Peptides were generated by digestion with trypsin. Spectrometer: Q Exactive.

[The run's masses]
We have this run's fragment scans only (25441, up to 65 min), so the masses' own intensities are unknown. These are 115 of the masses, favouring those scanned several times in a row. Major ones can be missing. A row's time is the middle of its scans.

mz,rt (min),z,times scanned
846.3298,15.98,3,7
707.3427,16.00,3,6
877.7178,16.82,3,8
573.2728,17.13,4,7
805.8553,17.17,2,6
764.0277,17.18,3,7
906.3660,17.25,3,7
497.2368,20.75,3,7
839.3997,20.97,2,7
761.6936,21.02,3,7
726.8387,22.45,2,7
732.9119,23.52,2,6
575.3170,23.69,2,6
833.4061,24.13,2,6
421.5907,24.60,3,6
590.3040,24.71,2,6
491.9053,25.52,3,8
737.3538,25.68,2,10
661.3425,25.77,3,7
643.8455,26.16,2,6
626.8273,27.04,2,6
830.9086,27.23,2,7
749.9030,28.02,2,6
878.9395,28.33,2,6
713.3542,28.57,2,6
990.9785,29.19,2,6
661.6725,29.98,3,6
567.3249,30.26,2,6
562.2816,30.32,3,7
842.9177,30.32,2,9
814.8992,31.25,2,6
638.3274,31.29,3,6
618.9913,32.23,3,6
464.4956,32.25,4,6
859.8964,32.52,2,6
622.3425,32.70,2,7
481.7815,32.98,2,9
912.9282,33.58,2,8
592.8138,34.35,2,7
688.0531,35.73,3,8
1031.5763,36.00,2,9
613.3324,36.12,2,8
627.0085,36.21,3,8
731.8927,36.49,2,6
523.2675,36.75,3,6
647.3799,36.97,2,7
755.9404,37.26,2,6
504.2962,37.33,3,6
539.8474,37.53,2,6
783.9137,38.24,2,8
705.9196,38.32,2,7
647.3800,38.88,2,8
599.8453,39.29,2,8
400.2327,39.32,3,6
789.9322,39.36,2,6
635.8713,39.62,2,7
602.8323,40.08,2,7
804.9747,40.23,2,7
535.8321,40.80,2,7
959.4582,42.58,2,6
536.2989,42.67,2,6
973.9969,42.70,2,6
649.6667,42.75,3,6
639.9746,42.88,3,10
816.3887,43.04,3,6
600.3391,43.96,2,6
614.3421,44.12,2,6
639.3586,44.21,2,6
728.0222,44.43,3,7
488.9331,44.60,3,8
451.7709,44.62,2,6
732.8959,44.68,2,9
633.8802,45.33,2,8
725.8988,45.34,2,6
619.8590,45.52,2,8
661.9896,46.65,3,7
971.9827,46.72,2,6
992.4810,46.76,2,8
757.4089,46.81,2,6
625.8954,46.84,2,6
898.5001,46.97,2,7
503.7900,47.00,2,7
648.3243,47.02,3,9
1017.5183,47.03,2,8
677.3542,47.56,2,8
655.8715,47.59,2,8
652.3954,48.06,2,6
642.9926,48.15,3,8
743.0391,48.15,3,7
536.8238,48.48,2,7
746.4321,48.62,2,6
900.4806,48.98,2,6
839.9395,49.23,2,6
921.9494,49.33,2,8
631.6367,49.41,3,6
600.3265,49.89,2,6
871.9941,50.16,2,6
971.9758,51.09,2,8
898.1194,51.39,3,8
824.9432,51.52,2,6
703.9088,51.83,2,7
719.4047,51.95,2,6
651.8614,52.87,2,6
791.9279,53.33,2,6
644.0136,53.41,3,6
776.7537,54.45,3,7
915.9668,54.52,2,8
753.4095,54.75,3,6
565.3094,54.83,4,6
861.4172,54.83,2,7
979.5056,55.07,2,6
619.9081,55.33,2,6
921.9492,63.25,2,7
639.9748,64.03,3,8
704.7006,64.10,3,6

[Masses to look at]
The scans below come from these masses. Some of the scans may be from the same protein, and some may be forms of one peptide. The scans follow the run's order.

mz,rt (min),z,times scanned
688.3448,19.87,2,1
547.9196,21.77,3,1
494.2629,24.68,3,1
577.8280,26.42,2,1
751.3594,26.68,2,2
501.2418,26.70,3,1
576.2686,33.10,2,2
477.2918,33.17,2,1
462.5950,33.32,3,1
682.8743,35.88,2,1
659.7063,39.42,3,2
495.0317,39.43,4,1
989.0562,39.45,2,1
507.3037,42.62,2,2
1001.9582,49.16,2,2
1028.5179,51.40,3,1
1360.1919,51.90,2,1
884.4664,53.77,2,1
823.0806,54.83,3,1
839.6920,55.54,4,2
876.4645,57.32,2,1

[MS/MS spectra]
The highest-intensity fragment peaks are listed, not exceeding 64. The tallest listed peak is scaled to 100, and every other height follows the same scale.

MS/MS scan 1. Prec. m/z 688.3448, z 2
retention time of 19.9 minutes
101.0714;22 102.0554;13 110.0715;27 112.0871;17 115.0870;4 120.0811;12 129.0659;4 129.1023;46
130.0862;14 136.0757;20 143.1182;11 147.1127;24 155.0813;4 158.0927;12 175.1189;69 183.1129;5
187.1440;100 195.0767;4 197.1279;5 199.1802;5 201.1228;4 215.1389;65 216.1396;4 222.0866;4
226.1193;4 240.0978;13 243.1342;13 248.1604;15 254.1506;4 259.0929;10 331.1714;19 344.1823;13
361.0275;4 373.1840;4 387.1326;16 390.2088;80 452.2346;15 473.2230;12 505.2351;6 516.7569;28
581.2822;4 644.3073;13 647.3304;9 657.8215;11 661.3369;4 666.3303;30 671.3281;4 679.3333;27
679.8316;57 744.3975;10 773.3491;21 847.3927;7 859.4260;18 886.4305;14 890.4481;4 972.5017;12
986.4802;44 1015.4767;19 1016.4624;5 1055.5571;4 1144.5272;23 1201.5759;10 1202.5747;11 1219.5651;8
Peaks accounted for: Imm-E at 102.0554; Imm-R-NH3 at 112.0871; y1-NH3 at 158.0927; y1 at 175.1189; a2 at 187.1440; b2-H2O at 197.1279; b2 at 215.1389; b2 M+1 at 216.1396; int. LE at 243.1342; int. EE at 259.0929; y5++ at 331.1714; b3 at 344.1823; y3-NH3 at 373.1840; y3 at 390.2088; y7++ at 452.2346; b4 at 473.2230; y4 at 505.2351; y8++ at 516.7569; y9++ at 581.2822; y5-NH3 at 644.3073; y5 at 661.3369; precursor-H2O++ at 679.3333; precursor-NH3++ at 679.8316; y6-NH3 at 773.3491; y7-NH3 at 886.4305; b8 at 986.4802; y8-NH3 at 1015.4767; y9-NH3 at 1144.5272; b10 at 1201.5759; b10 M+1 at 1202.5747
First choice: TLEEIERDTNR
Confidence: 0.99

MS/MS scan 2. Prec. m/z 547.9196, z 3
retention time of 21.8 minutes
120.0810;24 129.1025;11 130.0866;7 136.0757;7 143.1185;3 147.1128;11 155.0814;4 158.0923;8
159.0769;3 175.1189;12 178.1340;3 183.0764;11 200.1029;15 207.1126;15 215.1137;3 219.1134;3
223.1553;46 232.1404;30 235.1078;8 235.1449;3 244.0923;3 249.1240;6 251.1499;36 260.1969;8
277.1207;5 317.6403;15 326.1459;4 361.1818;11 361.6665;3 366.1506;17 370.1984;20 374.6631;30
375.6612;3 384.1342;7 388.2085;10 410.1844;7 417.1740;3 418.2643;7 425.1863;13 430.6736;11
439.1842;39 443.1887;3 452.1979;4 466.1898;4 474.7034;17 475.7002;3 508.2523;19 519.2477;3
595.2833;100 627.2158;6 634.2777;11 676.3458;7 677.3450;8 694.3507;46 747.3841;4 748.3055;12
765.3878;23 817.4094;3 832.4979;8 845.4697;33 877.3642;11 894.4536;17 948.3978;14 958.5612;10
Peaks accounted for: Imm-F at 120.0810; y1-NH3 at 158.0923; y1 at 175.1189; int. SF-CO at 207.1126; y2-NH3 at 215.1137; a2 at 223.1553; y2 at 232.1404; int. SF at 235.1078; int. NE at 244.0923; b2 at 251.1499; b5++ at 317.6403; y3 at 361.1818; b6-NH3++ at 366.1506; b3-H2O at 370.1984; b6++ at 374.6631; int. HMD at 384.1342; b3 at 388.2085; b7-NH3++ at 430.6736; b7++ at 439.1842; b8-NH3++ at 466.1898; b8++ at 474.7034; y4 at 508.2523; b4 at 519.2477; y5 at 595.2833; b5 at 634.2777; y6-H2O at 676.3458; y6 at 694.3507; y7-H2O at 747.3841; y7 at 765.3878; b7 at 877.3642; b8 at 948.3978
First choice: HLHMDNEAVSFEGR
Confidence: 0.99

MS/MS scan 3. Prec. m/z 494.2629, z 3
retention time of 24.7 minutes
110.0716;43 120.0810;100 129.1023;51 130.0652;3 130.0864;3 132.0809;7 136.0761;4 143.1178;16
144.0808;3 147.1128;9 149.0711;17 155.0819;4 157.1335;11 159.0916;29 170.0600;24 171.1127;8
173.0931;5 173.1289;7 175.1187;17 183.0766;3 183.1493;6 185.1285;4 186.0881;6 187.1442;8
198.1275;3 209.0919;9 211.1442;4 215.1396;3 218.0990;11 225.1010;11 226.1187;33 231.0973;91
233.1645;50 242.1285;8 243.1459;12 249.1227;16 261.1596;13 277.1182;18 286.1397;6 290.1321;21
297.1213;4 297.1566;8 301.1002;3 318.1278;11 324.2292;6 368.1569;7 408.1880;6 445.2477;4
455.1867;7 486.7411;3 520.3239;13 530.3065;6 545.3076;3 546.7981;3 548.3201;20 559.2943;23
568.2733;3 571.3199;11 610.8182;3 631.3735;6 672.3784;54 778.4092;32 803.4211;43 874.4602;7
Peaks accounted for: Imm-H at 110.0716; Imm-F at 120.0810; y2 at 231.0973; a2 at 233.1645; b2-H2O at 243.1459; b2 at 261.1596; int. PLL at 324.2292; y3 at 368.1569; y8-NH3++ at 445.2477; y4 at 455.1867; int. PLLSH at 548.3201; y5 at 568.2733; y11++ at 610.8182; y7 at 778.4092
First choice: IFEANKPLLSHPD
Confidence: 0.98

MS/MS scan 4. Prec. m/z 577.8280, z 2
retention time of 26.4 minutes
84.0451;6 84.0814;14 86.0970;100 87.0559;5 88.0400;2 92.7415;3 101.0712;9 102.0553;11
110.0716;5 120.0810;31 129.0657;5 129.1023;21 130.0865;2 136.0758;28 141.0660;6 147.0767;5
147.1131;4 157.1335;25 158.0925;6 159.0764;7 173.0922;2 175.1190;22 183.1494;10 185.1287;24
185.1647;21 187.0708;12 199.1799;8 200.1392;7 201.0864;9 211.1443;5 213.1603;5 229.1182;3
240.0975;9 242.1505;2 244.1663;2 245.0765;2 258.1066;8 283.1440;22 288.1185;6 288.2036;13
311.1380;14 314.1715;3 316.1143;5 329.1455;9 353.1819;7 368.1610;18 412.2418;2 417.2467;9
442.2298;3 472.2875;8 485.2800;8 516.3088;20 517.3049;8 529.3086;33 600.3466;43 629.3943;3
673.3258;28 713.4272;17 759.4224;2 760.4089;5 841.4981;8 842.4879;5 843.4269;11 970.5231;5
Peaks accounted for: Imm-E-H2O at 84.0451; Imm-L/I at 86.0970; Imm-Q at 101.0712; Imm-E at 102.0553; a2 at 157.1335; y1-NH3 at 158.0925; y1 at 175.1190; b2 at 185.1287; int. LAG at 242.1505; b3 at 314.1715; int. AEQ at 329.1455; y8-H2O++ at 412.2418; b4 at 442.2298; y4 at 472.2875; y5 at 529.3086; y6 at 600.3466; y7 at 713.4272; y9 at 970.5231
First choice: LAEQLAGPLSR
Confidence: 0.99

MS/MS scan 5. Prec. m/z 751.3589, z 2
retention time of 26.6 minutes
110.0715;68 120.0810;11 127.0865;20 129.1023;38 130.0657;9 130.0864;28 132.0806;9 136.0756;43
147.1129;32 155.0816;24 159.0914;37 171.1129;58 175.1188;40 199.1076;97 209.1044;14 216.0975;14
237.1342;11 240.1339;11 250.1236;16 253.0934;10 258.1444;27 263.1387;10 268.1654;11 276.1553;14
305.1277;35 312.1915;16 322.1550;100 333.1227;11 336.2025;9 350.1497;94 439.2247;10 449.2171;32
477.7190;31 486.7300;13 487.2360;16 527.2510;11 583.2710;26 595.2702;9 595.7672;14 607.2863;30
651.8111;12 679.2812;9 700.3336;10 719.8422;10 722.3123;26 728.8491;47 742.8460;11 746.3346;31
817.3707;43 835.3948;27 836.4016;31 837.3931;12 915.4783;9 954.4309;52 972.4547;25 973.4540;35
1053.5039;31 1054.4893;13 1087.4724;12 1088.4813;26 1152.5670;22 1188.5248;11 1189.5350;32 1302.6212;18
Peaks accounted for: Imm-H at 110.0715; y1-H2O at 129.1023; y1-NH3 at 130.0864; Imm-Y at 136.0756; y1 at 147.1129; Imm-W at 159.0914; int. HA at 209.1044; int. VH at 237.1342; y2-H2O at 258.1444; int. YV at 263.1387; y2 at 276.1553; a2 at 322.1550; int. VVH at 336.2025; b2 at 350.1497; b3 at 449.2171; y8++ at 477.7190; y9++ at 527.2510; y5 at 583.2710; precursor-NH3++ at 742.8460; y6 at 746.3346; y7 at 817.3707; y8 at 954.4309; y9 at 1053.5039; y10 at 1152.5670
First choice: WYVVHAYSGYEK
Confidence: 0.99

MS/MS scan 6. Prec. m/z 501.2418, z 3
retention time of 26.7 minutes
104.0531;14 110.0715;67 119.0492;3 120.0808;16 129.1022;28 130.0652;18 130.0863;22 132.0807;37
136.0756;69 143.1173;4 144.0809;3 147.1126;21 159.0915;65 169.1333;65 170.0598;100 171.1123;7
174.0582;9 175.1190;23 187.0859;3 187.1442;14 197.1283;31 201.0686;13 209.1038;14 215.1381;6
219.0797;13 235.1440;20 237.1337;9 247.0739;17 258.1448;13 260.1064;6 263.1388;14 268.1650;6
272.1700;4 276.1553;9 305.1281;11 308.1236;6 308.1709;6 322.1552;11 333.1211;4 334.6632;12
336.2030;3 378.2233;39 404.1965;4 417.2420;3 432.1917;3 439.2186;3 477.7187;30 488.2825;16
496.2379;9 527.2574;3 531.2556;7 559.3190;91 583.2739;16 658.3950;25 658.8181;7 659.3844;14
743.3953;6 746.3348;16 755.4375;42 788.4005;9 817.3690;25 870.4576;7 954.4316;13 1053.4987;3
The same neutral mass as scan 5, at another charge and at about the same time. Shared peaks include scan 5's y2, y5, y6, y7, y8, y8++, y9 and y9++.
Peaks accounted for: Imm-H at 110.0715; y1-H2O at 129.1022; y1-NH3 at 130.0863; Imm-Y at 136.0756; y1 at 147.1126; Imm-W at 159.0915; y2-H2O at 258.1448; y2 at 276.1553; int. YSG at 308.1236; int. VHA at 308.1709; a2 at 322.1552; int. VVH at 336.2030; y3 at 439.2186; y8++ at 477.7187; y4 at 496.2379; y9++ at 527.2574; y5 at 583.2739; y6 at 746.3348; y7 at 817.3690; y8 at 954.4316; y9 at 1053.4987
First choice: WYVVHAYSGYEK
Confidence: 0.99

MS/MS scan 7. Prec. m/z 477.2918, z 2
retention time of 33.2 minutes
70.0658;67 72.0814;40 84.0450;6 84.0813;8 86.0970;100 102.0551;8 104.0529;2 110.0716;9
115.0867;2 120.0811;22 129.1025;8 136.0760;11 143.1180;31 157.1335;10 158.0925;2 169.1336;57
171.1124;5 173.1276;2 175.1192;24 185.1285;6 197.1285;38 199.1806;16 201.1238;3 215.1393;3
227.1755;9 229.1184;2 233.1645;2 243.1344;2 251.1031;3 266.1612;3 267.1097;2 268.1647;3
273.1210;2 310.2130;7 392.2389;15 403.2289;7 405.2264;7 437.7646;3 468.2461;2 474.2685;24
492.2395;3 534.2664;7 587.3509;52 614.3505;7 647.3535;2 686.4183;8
Peaks accounted for: Imm-P at 70.0658; Imm-V at 72.0814; Imm-L/I at 86.0970; a2 at 143.1180; int. IA-CO at 157.1335; y1-NH3 at 158.0925; int. PV-CO at 169.1336; b2 at 171.1124; y1 at 175.1192; int. IA at 185.1285; int. PV at 197.1285; int. ID-CO at 201.1238; int. ID at 229.1184; b3 at 268.1647; y2-NH3 at 273.1210; int. LPV at 310.2130; y7++ at 392.2389; y3 at 403.2289; y4 at 474.2685; y5 at 587.3509; y6 at 686.4183
First choice: GLPVIAIDR
Confidence: 0.99

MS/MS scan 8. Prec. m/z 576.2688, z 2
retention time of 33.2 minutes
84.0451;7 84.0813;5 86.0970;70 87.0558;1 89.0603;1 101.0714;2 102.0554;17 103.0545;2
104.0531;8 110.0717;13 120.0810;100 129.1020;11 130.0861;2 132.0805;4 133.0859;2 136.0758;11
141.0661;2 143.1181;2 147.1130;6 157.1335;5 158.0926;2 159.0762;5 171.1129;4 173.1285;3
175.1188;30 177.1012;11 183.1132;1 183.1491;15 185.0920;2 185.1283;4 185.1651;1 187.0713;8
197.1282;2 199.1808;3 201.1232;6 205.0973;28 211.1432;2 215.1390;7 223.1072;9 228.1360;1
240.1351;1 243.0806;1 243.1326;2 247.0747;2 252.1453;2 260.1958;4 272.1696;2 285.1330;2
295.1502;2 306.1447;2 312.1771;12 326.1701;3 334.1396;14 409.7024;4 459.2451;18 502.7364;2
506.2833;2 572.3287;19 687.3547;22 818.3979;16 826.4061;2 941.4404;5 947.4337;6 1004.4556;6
Peaks accounted for: Imm-E-H2O at 84.0451; Imm-L/I at 86.0970; Imm-E at 102.0554; Imm-M at 104.0531; Imm-H at 110.0717; Imm-F at 120.0810; y1-NH3 at 158.0926; int. GE-CO at 159.0762; y1 at 175.1188; a2 at 177.1012; int. GE at 187.0713; b2 at 205.0973; int. MD at 247.0747; int. FH at 285.1330; y2-NH3 at 295.1502; a3 at 306.1447; y2 at 312.1771; b3 at 334.1396; y6++ at 409.7024; y3 at 459.2451; y8++ at 502.7364; y4 at 572.3287; y5 at 687.3547; y6 at 818.3979; y7 at 947.4337; y8 at 1004.4556
First choice: FGEMDIFHR
Confidence: 0.99

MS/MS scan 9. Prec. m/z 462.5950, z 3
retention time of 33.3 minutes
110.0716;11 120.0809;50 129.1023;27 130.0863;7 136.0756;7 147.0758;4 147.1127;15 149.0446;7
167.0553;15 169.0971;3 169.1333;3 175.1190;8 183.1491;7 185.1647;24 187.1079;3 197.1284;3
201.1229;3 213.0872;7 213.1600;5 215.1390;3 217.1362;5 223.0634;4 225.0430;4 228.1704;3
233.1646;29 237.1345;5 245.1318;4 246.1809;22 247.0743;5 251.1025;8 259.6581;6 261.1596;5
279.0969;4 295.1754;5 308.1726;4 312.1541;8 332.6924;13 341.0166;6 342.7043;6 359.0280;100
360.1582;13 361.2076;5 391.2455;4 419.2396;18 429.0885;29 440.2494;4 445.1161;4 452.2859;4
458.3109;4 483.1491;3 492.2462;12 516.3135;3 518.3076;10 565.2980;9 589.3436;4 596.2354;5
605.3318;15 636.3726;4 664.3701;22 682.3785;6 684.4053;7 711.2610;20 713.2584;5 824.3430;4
Peaks accounted for: y1-H2O at 129.1023; y1-NH3 at 130.0863; y1 at 147.1127; a2 at 215.1390; y2-H2O at 228.1704; y2 at 246.1809; y3 at 361.2076; y4 at 492.2462; b5-H2O at 565.2980; y5 at 605.3318; b6-H2O at 664.3701; b6 at 682.3785
First choice: ELKPDVVLMDVK
Confidence: 0.99

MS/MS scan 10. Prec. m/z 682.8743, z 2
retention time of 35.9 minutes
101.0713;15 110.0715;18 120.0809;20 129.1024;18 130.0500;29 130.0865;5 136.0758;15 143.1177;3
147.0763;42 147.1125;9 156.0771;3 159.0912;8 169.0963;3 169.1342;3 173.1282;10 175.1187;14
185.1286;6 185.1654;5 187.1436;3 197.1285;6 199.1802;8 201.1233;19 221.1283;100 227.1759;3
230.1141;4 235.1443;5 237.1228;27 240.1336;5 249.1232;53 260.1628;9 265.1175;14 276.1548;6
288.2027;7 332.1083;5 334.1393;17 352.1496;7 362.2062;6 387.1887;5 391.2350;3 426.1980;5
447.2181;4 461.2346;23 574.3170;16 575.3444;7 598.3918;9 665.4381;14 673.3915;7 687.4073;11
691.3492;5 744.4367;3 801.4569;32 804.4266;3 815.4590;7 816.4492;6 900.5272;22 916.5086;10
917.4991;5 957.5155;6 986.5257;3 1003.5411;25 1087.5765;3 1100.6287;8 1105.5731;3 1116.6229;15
Peaks accounted for: Imm-Q at 101.0713; Imm-F at 120.0809; y1-H2O at 129.1024; y1-NH3 at 130.0865; y1 at 147.1125; a2 at 221.1283; b2 at 249.1232; y2 at 276.1548; b3 at 362.2062; y3-NH3 at 387.1887; y4 at 461.2346; y5 at 574.3170; y6 at 687.4073; y7 at 815.4590; y8 at 916.5086; y9 at 1003.5411; y10 at 1116.6229
First choice: TFLSTQILGQEK
Confidence: 0.99

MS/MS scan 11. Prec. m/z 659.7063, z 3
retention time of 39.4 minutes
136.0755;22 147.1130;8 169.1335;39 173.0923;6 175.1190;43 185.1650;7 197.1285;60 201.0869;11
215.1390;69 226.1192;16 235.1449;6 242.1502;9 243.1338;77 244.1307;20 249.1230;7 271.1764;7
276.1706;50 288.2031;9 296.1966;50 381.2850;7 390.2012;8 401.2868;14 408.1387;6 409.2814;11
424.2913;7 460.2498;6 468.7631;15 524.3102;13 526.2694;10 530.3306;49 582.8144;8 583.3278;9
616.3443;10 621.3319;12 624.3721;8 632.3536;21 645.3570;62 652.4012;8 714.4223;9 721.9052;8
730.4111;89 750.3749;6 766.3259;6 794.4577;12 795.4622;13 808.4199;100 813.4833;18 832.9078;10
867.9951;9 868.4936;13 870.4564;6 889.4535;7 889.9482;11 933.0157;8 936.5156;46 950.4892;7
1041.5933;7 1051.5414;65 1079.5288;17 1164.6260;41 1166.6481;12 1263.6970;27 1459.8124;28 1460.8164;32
Peaks accounted for: Imm-Y at 136.0755; int. PV-CO at 169.1335; y1 at 175.1190; int. PV at 197.1285; a2 at 215.1390; b2 at 243.1338; int. DK at 244.1307; y2-NH3 at 271.1764; int. FK at 276.1706; y2 at 288.2031; int. PVV at 296.1966; b3 at 390.2012; y3 at 401.2868; int. YDE at 408.1387; int. PVVI at 409.2814; int. KPVV at 424.2913; y7-NH3++ at 460.2498; y7++ at 468.7631; int. PVVID at 524.3102; y8++ at 526.2694; y4 at 530.3306; y9++ at 582.8144; y10++ at 632.3536; y5 at 645.3570; int. PVVIDK at 652.4012; b6 at 714.4223; y12-NH3++ at 721.9052; y12++ at 730.4111; y13++ at 794.4577; y6 at 808.4199; b7 at 813.4833; y14++ at 867.9951; y14++ M+1 at 868.4936; y7 at 936.5156; b9 at 1041.5933; y8 at 1051.5414; y9 at 1164.6260; y10 at 1263.6970; y12 at 1459.8124; y12 M+1 at 1460.8164
First choice: IEFKPVVIDKYDEIIR
Confidence: 0.99

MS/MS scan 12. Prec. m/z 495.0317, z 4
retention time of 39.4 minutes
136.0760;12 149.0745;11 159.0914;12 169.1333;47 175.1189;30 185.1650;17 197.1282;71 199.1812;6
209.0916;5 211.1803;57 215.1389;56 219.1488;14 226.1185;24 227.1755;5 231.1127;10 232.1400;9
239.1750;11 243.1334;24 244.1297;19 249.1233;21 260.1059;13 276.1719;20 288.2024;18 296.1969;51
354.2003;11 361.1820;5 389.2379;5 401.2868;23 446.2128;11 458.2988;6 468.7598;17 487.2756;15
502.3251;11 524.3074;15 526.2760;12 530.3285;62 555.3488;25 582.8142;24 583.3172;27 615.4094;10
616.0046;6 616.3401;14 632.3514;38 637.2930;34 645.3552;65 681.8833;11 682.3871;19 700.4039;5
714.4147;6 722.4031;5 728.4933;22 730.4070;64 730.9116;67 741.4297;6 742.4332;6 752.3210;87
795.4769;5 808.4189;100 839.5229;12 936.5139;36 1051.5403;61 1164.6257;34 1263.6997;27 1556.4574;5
The same neutral mass as scan 11, in a different charge state and at about the same time. Recurring here: scan 11's y7++, y8, y8++, y9, y9++, y10, y10++ and y12++.
Peaks accounted for: Imm-Y at 136.0760; int. PV-CO at 169.1333; y1 at 175.1189; int. PV at 197.1282; int. II-CO at 199.1812; a2 at 215.1389; int. II at 227.1755; b2 at 243.1334; int. DK at 244.1297; int. FK at 276.1719; y2 at 288.2024; int. PVV at 296.1969; y3 at 401.2868; y7++ at 468.7598; y12+++ at 487.2756; int. PVVID at 524.3074; y8++ at 526.2760; y4 at 530.3285; y9++ at 582.8142; y9++ M+1 at 583.3172; y10++ at 632.3514; y5 at 645.3552; y11++ at 681.8833; b6 at 714.4147; y12++ at 730.4070; y12++ M+1 at 730.9116; b7-H2O at 795.4769; y6 at 808.4189; y7 at 936.5139; y8 at 1051.5403; y9 at 1164.6257; y10 at 1263.6997
First choice: IEFKPVVIDKYDEIIR
Confidence: 0.99
Looks chimeric with: MQLILLEK/2 at m/z 494.30, with b2 at 260.1059; y3 at 389.2379; y4 at 502.3251; y5 at 615.4094; y6 at 728.4933

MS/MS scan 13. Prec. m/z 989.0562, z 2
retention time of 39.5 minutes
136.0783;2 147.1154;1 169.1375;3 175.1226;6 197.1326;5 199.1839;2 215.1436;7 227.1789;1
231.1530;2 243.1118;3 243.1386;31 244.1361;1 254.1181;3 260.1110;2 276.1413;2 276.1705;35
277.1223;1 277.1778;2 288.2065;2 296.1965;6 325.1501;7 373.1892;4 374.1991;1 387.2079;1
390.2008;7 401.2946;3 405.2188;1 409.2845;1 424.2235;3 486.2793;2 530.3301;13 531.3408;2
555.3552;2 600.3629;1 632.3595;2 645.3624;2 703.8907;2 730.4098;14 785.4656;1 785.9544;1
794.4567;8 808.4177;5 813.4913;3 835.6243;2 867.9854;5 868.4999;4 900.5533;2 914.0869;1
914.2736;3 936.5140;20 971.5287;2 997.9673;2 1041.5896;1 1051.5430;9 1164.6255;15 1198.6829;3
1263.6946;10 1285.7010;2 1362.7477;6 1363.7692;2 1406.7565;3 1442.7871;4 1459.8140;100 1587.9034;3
The same neutral mass as scan 12, at another charge and at about the same time. Recurring here: that scan's y5, y6, y7, y8, y9, y10, y10++ and y12++.
Peaks accounted for: Imm-Y at 136.0783; b2 at 243.1386; int. FK at 276.1705; y2 at 288.2065; int. PVV at 296.1965; b3 at 390.2008; y3 at 401.2946; y4 at 530.3301; y10++ at 632.3595; y5 at 645.3624; y12++ at 730.4098; y13-H2O++ at 785.4656; y13-NH3++ at 785.9544; y13++ at 794.4567; y6 at 808.4177; b7 at 813.4913; y14++ at 867.9854; y7 at 936.5140; b9 at 1041.5896; y8 at 1051.5430; y9 at 1164.6255; y10 at 1263.6946; y11 at 1362.7477; y12-NH3 at 1442.7871; y12 at 1459.8140; y13 at 1587.9034
First choice: IEFKPVVIDKYDEIIR
Confidence: 0.99

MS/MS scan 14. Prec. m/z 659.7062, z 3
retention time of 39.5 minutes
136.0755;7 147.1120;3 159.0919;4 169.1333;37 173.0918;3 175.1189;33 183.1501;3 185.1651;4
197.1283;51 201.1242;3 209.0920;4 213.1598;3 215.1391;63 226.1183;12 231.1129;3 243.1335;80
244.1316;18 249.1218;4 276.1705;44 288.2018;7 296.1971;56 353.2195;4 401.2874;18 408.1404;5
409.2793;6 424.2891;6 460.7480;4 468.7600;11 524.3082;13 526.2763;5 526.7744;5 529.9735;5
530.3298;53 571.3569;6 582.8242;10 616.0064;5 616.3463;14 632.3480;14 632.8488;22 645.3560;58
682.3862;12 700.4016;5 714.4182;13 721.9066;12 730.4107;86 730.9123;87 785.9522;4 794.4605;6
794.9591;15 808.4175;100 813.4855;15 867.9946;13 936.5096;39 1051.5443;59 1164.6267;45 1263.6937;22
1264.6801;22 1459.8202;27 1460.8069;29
The same precursor as scan 11 and at about the same time. Recurring here: scan 11's y9, y9++, y10, y10++, y12, y12++, y13++ and y14++.
Peaks accounted for: Imm-Y at 136.0755; int. PV-CO at 169.1333; y1 at 175.1189; int. VI-CO at 185.1651; int. PV at 197.1283; int. VI at 213.1598; a2 at 215.1391; b2 at 243.1335; int. FK at 276.1705; y2 at 288.2018; int. PVV at 296.1971; y3 at 401.2874; int. YDE at 408.1404; int. PVVI at 409.2793; int. KPVV at 424.2891; y7++ at 468.7600; int. PVVID at 524.3082; y8++ at 526.2763; y8++ M+1 at 526.7744; y13+++ at 529.9735; y4 at 530.3298; y9++ at 582.8242; y10++ at 632.3480; y10++ M+1 at 632.8488; y5 at 645.3560; b6 at 714.4182; y12-NH3++ at 721.9066; y12++ at 730.4107; y12++ M+1 at 730.9123; y13-NH3++ at 785.9522; y13++ at 794.4605; y6 at 808.4175; b7 at 813.4855; y14++ at 867.9946; y7 at 936.5096; y8 at 1051.5443; y9 at 1164.6267; y10 at 1263.6937; y12 at 1459.8202
First choice: IEFKPVVIDKYDEIIR
Confidence: 0.99

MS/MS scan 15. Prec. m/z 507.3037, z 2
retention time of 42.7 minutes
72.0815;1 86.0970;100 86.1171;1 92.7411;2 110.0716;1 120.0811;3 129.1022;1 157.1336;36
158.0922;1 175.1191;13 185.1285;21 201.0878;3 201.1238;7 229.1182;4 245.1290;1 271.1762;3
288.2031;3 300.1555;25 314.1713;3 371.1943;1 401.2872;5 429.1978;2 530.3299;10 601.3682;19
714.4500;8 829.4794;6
Peaks accounted for: Imm-L/I at 86.0970; a2 at 157.1336; y1-NH3 at 158.0922; y1 at 175.1191; b2 at 185.1285; int. AE at 201.0878; int. DL-CO at 201.1238; int. DL at 229.1182; y2-NH3 at 271.1762; y2 at 288.2031; b3 at 300.1555; int. LAE at 314.1713; int. ADLA at 371.1943; y3 at 401.2872; int. DLAE at 429.1978; y4 at 530.3299; y5 at 601.3682; y6 at 714.4500; y7 at 829.4794
First choice: LADLAELIR
Confidence: 0.99

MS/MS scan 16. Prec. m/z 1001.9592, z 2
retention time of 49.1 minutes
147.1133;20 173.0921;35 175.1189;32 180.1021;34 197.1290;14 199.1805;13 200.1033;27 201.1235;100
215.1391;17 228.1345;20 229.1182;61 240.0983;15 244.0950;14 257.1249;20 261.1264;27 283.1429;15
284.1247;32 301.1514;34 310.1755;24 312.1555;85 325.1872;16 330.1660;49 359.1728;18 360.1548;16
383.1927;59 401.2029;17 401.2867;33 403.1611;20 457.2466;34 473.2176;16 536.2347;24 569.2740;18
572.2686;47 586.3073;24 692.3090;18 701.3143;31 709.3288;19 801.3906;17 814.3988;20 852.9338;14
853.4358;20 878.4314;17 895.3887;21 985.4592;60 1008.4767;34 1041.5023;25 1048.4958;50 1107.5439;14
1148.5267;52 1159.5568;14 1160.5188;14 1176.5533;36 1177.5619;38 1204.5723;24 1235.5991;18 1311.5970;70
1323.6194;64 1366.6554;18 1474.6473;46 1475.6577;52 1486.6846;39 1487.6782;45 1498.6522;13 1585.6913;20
Peaks accounted for: y1 at 147.1133; int. TA at 173.0921; int. LT-H2O at 197.1290; int. AQ at 200.1033; a2 at 201.1235; int. LT at 215.1391; int. NL at 228.1345; b2 at 229.1182; int. TAQ at 301.1514; y2 at 310.1755; b3-H2O at 312.1555; b3 at 330.1660; b4-H2O at 383.1927; b4 at 401.2029; y3 at 457.2466; y4 at 572.2686; y5 at 701.3143; y6 at 814.3988; y8 at 985.4592; y9 at 1148.5267; y10 at 1311.5970; y11 at 1474.6473; y11 M+1 at 1475.6577; y12-NH3 at 1585.6913
First choice: DLTAQYYYGNLEDFYK
Confidence: 0.99

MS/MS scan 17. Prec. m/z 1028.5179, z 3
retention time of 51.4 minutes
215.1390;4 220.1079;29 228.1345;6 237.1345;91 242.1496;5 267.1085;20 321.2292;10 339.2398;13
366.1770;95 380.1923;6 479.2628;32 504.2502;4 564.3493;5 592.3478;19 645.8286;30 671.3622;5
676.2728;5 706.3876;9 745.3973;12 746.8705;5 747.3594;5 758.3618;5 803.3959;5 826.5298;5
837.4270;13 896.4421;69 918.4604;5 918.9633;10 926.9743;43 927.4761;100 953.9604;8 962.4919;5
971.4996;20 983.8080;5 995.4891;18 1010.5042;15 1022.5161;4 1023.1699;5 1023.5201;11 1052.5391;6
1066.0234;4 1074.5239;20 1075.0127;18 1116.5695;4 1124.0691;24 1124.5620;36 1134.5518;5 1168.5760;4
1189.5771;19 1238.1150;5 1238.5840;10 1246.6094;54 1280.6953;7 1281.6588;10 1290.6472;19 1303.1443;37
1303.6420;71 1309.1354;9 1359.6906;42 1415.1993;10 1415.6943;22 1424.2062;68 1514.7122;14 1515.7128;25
Peaks accounted for: int. LN at 228.1345; b2 at 237.1345; int. QL at 242.1496; int. HE at 267.1085; b3 at 366.1770; int. HEL at 380.1923; b4 at 479.2628; y5 at 504.2502; a5 at 564.3493; b5 at 592.3478; y11++ at 645.8286; b6 at 706.3876; y7 at 745.3973; y13++ at 746.8705; y14++ at 803.3959; b7 at 837.4270; y15++ at 896.4421; y16++ at 953.9604; y9 at 971.4996; y25+++ at 995.4891; y17++ at 1010.5042; precursor-H2O+++ at 1022.5161; y18-NH3++ at 1066.0234; y18++ at 1074.5239; y19++ at 1124.0691; y19++ M+1 at 1124.5620; y10 at 1134.5518; y20++ at 1189.5771; y21++ at 1246.6094; b21-H2O++ at 1281.6588; y11 at 1290.6472; y22++ at 1303.1443; y22++ M+1 at 1303.6420; y23++ at 1359.6906; y24-H2O++ at 1415.1993; y24-NH3++ at 1415.6943; y24++ at 1424.2062
First choice: VHELLNMVQLDWLSDRYPEQLSGGQR
Confidence: 0.99

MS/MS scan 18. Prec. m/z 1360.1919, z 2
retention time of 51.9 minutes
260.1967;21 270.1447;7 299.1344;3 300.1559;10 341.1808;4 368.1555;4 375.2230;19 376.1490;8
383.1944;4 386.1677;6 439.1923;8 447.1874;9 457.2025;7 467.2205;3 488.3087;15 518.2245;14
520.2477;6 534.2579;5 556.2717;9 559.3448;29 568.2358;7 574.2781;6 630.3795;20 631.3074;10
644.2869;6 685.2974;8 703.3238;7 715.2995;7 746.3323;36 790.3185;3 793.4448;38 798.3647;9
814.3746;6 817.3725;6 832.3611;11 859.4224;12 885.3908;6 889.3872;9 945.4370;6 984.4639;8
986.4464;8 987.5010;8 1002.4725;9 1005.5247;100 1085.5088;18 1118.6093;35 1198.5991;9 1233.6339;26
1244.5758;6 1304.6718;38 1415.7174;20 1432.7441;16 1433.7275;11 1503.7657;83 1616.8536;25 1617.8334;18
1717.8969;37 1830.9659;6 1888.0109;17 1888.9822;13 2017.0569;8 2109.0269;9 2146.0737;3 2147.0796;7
Peaks accounted for: y2 at 260.1967; b3-H2O at 270.1447; int. EGL at 300.1559; b4-H2O at 341.1808; y3 at 375.2230; int. PDY at 376.1490; int. AQAD at 386.1677; int. PDYA at 447.1874; y4 at 488.3087; int. PDYAA at 518.2245; b7-H2O at 556.2717; y5 at 559.3448; b7 at 574.2781; y6 at 630.3795; int. PDYAAL at 631.3074; b8 at 703.3238; y7 at 793.4448; b9 at 832.3611; b10 at 889.3872; b11-H2O at 984.4639; b11 at 1002.4725; y9 at 1005.5247; b12-H2O at 1085.5088; y10 at 1118.6093; b13-H2O at 1198.5991; y11 at 1233.6339; y12 at 1304.6718; y13 at 1432.7441; y14 at 1503.7657; y15 at 1616.8536; y16 at 1717.8969; y17 at 1830.9659; y18 at 1888.0109; y19 at 2017.0569; y20 at 2146.0737; y20 M+1 at 2147.0796
First choice: VSTAGSAEEGLTIAQADLPDYAALDLK
Confidence: 0.99

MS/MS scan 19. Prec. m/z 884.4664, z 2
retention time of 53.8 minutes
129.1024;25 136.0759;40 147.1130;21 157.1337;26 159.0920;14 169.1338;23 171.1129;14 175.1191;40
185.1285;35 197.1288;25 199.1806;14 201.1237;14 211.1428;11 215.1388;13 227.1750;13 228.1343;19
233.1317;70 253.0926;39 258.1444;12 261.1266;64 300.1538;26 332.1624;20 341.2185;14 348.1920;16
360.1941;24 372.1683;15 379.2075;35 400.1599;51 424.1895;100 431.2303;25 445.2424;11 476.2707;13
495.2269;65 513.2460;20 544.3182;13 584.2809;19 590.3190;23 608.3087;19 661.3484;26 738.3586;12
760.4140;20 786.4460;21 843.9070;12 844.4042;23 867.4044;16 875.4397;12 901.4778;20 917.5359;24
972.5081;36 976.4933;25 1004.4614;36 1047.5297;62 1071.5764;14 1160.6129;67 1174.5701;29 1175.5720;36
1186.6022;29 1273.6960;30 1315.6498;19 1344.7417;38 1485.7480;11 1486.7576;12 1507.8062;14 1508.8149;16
Peaks accounted for: y1-H2O at 129.1024; Imm-Y at 136.0759; y1 at 147.1130; int. AI-CO at 157.1337; int. VA at 171.1129; int. AI at 185.1285; b2-CH4SO at 197.1288; int. II-CO at 199.1806; int. SL at 201.1237; int. II at 227.1750; a2 at 233.1317; y2-H2O at 258.1444; b2 at 261.1266; int. LYA at 348.1920; b3-CH4SO at 360.1941; b3 at 424.1895; b4-CH4SO at 431.2303; y4 at 476.2707; b4 at 495.2269; y5 at 590.3190; b5 at 608.3087; y6 at 661.3484; y7 at 760.4140; y8 at 875.4397; y9 at 976.4933; y10 at 1047.5297; y11 at 1160.6129; y12 at 1273.6960; y13 at 1344.7417; y14 at 1507.8062; y14 M+1 at 1508.8149
First choice: M(+15.99)LYAIIATDVANSLEK
Confidence: 0.99

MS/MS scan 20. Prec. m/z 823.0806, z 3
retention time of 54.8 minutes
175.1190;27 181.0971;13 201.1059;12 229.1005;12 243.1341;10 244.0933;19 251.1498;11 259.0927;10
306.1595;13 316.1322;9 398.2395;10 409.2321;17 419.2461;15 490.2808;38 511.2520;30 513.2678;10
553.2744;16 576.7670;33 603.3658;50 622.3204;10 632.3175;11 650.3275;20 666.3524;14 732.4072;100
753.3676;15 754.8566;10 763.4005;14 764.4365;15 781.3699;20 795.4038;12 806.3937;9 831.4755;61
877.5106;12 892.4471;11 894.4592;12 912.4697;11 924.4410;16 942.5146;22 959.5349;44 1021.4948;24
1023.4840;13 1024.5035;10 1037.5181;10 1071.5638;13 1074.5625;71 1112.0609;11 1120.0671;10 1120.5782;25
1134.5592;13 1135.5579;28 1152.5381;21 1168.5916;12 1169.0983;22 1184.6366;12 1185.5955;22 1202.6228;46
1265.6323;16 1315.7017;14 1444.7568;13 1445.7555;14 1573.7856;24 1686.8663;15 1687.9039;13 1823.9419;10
Peaks accounted for: y1 at 175.1190; a2 at 201.1059; b2 at 229.1005; int. IE at 243.1341; int. QD at 244.0933; int. IH at 251.1498; int. EE at 259.0927; y2 at 306.1595; b3 at 316.1322; y3 at 419.2461; y4 at 490.2808; int. PSGGTI at 513.2678; b11++ at 576.7670; y5 at 603.3658; y6 at 732.4072; a8 at 753.3676; b14++ at 754.8566; b8 at 781.3699; y7 at 831.4755; b9 at 894.4592; y15++ at 912.4697; y8-NH3 at 942.5146; y8 at 959.5349; b10 at 1023.4840; y9 at 1074.5625; y20++ at 1120.0671; y20++ M+1 at 1120.5782; b11 at 1152.5381; y21++ at 1168.5916; y21++ M+1 at 1169.0983; y10-NH3 at 1185.5955; y10 at 1202.6228; b12 at 1265.6323; y11 at 1315.7017; y12 at 1444.7568; y12 M+1 at 1445.7555; y13 at 1573.7856; y14 at 1686.8663; y15 at 1823.9419
First choice: MPSGGTIHIEEIQDQVELALMR
Confidence: 0.99

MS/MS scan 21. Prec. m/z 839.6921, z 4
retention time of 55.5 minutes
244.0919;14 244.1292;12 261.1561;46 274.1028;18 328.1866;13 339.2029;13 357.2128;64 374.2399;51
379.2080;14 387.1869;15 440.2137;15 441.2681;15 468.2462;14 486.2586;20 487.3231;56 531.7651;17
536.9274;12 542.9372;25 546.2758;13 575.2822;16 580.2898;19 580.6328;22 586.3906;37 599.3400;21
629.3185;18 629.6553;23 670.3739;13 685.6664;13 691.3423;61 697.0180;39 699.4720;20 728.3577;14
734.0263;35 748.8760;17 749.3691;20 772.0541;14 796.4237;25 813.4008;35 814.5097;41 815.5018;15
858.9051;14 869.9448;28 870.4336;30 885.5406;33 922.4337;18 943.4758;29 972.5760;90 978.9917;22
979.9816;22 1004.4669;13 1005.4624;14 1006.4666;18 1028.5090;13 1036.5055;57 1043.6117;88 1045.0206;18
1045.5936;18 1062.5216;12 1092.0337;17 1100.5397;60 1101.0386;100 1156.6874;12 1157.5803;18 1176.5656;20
Peaks accounted for: int. DQ at 244.0919; y2-NH3 at 244.1292; y2 at 261.1561; int. SAD at 274.1028; int. DLV at 328.1866; b3-H2O at 339.2029; b3 at 357.2128; y3 at 374.2399; int. SADL at 387.1869; int. LDPN at 440.2137; int. DLVI at 441.2681; y4 at 487.3231; b9++ at 531.7651; b10++ at 575.2822; b15+++ at 580.2898; y5 at 586.3906; b16+++ at 629.3185; b16+++ M+1 at 629.6553; b18+++ at 691.3423; y6 at 699.4720; b19+++ at 734.0263; b13++ at 748.8760; b7 at 796.4237; b14++ at 813.4008; y7 at 814.5097; b15++ at 869.9448; y8 at 885.5406; b16++ at 943.4758; y9 at 972.5760; b17++ at 978.9917; b18++ at 1036.5055; y10 at 1043.6117; b9 at 1062.5216; b19-NH3++ at 1092.0337; b19++ at 1100.5397; b19++ M+1 at 1101.0386; y11 at 1156.6874
First choice: KLDPNLDHESPLHELFADQLASADLVILNK
Confidence: 0.99

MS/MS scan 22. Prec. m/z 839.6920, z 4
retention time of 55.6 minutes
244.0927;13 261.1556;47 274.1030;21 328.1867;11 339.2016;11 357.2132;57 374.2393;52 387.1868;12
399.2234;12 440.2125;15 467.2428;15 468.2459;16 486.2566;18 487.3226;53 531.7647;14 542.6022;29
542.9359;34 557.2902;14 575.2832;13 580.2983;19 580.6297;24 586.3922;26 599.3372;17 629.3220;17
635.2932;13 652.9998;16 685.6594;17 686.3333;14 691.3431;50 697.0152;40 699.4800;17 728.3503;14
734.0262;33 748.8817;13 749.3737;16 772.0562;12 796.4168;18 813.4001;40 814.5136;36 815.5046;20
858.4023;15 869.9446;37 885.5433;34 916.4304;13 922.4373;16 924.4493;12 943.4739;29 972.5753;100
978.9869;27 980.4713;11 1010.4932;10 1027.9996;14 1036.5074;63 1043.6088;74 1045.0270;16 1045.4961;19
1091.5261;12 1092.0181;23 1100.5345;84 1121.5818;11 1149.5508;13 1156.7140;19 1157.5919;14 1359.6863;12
Same precursor as scan 21 and at about the same time. Shared peaks include that scan's y3, y4, y5, y6, y7, y8, y9 and y10.
Peaks accounted for: int. DQ at 244.0927; y2 at 261.1556; int. SAD at 274.1030; int. DLV at 328.1867; b3-H2O at 339.2016; b3 at 357.2132; y3 at 374.2393; int. SADL at 387.1868; int. ADLV at 399.2234; int. LDPN at 440.2125; b8++ at 467.2428; y4 at 487.3226; b9++ at 531.7647; b14+++ at 542.6022; b14+++ M+1 at 542.9359; b10++ at 575.2832; b15+++ at 580.2983; b15+++ M+1 at 580.6297; y5 at 586.3922; b16+++ at 629.3220; b17+++ at 652.9998; b18+++ at 691.3431; y6 at 699.4800; b19+++ at 734.0262; b13++ at 748.8817; b7 at 796.4168; b14++ at 813.4001; y7 at 814.5136; b15++ at 869.9446; y8 at 885.5433; b16++ at 943.4739; y9 at 972.5753; b17++ at 978.9869; b18-NH3++ at 1027.9996; b18++ at 1036.5074; y10 at 1043.6088; b9-NH3 at 1045.4961; b19-H2O++ at 1091.5261; b19-NH3++ at 1092.0181; b19++ at 1100.5345; b10 at 1149.5508; b12 at 1359.6863
First choice: KLDPNLDHESPLHELFADQLASADLVILNK
Confidence: 0.99

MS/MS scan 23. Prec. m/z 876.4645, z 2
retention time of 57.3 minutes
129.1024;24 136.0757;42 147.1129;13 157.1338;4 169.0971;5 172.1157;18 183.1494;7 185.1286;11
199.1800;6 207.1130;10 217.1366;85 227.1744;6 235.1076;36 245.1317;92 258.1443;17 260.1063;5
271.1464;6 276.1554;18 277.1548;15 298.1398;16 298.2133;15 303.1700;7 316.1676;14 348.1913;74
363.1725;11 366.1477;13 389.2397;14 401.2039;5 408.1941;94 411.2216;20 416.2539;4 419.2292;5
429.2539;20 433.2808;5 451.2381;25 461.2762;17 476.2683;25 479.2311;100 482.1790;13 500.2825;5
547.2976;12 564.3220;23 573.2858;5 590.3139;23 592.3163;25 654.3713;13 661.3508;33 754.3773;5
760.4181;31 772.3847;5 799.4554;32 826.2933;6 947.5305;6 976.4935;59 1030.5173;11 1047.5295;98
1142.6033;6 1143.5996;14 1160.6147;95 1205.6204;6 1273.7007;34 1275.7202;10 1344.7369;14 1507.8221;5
Relative to scan 19, this peptide measures about 16.00 Da lighter. Recurring here: scan 19's y5, y6, y7, y9, y10, y11, y12 and y13. Moved by the same mass: that scan's b3 to 408.1941, b4 to 479.2311, b5 to 592.3163.
Peaks accounted for: y1-H2O at 129.1024; Imm-Y at 136.0757; y1 at 147.1129; int. AI-CO at 157.1338; int. AI at 185.1286; int. II-CO at 199.1800; int. YA-CO at 207.1130; a2 at 217.1366; int. II at 227.1744; int. YA at 235.1076; b2 at 245.1317; y2-H2O at 258.1443; y2 at 276.1554; int. LY at 277.1548; int. AII at 298.2133; int. LYA at 348.1913; y3 at 389.2397; int. IATD at 401.2039; b3 at 408.1941; a4 at 451.2381; int. LYAI at 461.2762; y4 at 476.2683; b4 at 479.2311; a5 at 564.3220; y5-NH3 at 573.2858; y5 at 590.3139; b5 at 592.3163; y6 at 661.3508; y7 at 760.4181; y9 at 976.4935; y10 at 1047.5295; y11-H2O at 1142.6033; y11 at 1160.6147; y12 at 1273.7007; y13 at 1344.7369
First choice: MLYAIIATDVANSLEK
Confidence: 0.99

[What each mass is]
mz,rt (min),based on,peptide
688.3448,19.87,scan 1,TLEEIERDTNR
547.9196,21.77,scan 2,HLHMDNEAVSFEGR
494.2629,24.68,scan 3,IFEANKPLLSHPD
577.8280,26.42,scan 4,LAEQLAGPLSR
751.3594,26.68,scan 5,WYVVHAYSGYEK
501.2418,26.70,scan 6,WYVVHAYSGYEK
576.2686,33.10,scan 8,FGEMDIFHR
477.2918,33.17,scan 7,GLPVIAIDR
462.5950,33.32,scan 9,ELKPDVVLMDVK
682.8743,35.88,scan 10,TFLSTQILGQEK
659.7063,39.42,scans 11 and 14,IEFKPVVIDKYDEIIR
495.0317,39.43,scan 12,IEFKPVVIDKYDEIIR
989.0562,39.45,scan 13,IEFKPVVIDKYDEIIR
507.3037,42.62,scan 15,LADLAELIR
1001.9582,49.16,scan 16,DLTAQYYYGNLEDFYK
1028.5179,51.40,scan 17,VHELLNMVQLDWLSDRYPEQLSGGQR
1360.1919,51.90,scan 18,VSTAGSAEEGLTIAQADLPDYAALDLK
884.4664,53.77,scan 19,M(+15.99)LYAIIATDVANSLEK
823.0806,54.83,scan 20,MPSGGTIHIEEIQDQVELALMR
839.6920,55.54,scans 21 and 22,KLDPNLDHESPLHELFADQLASADLVILNK
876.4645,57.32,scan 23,MLYAIIATDVANSLEK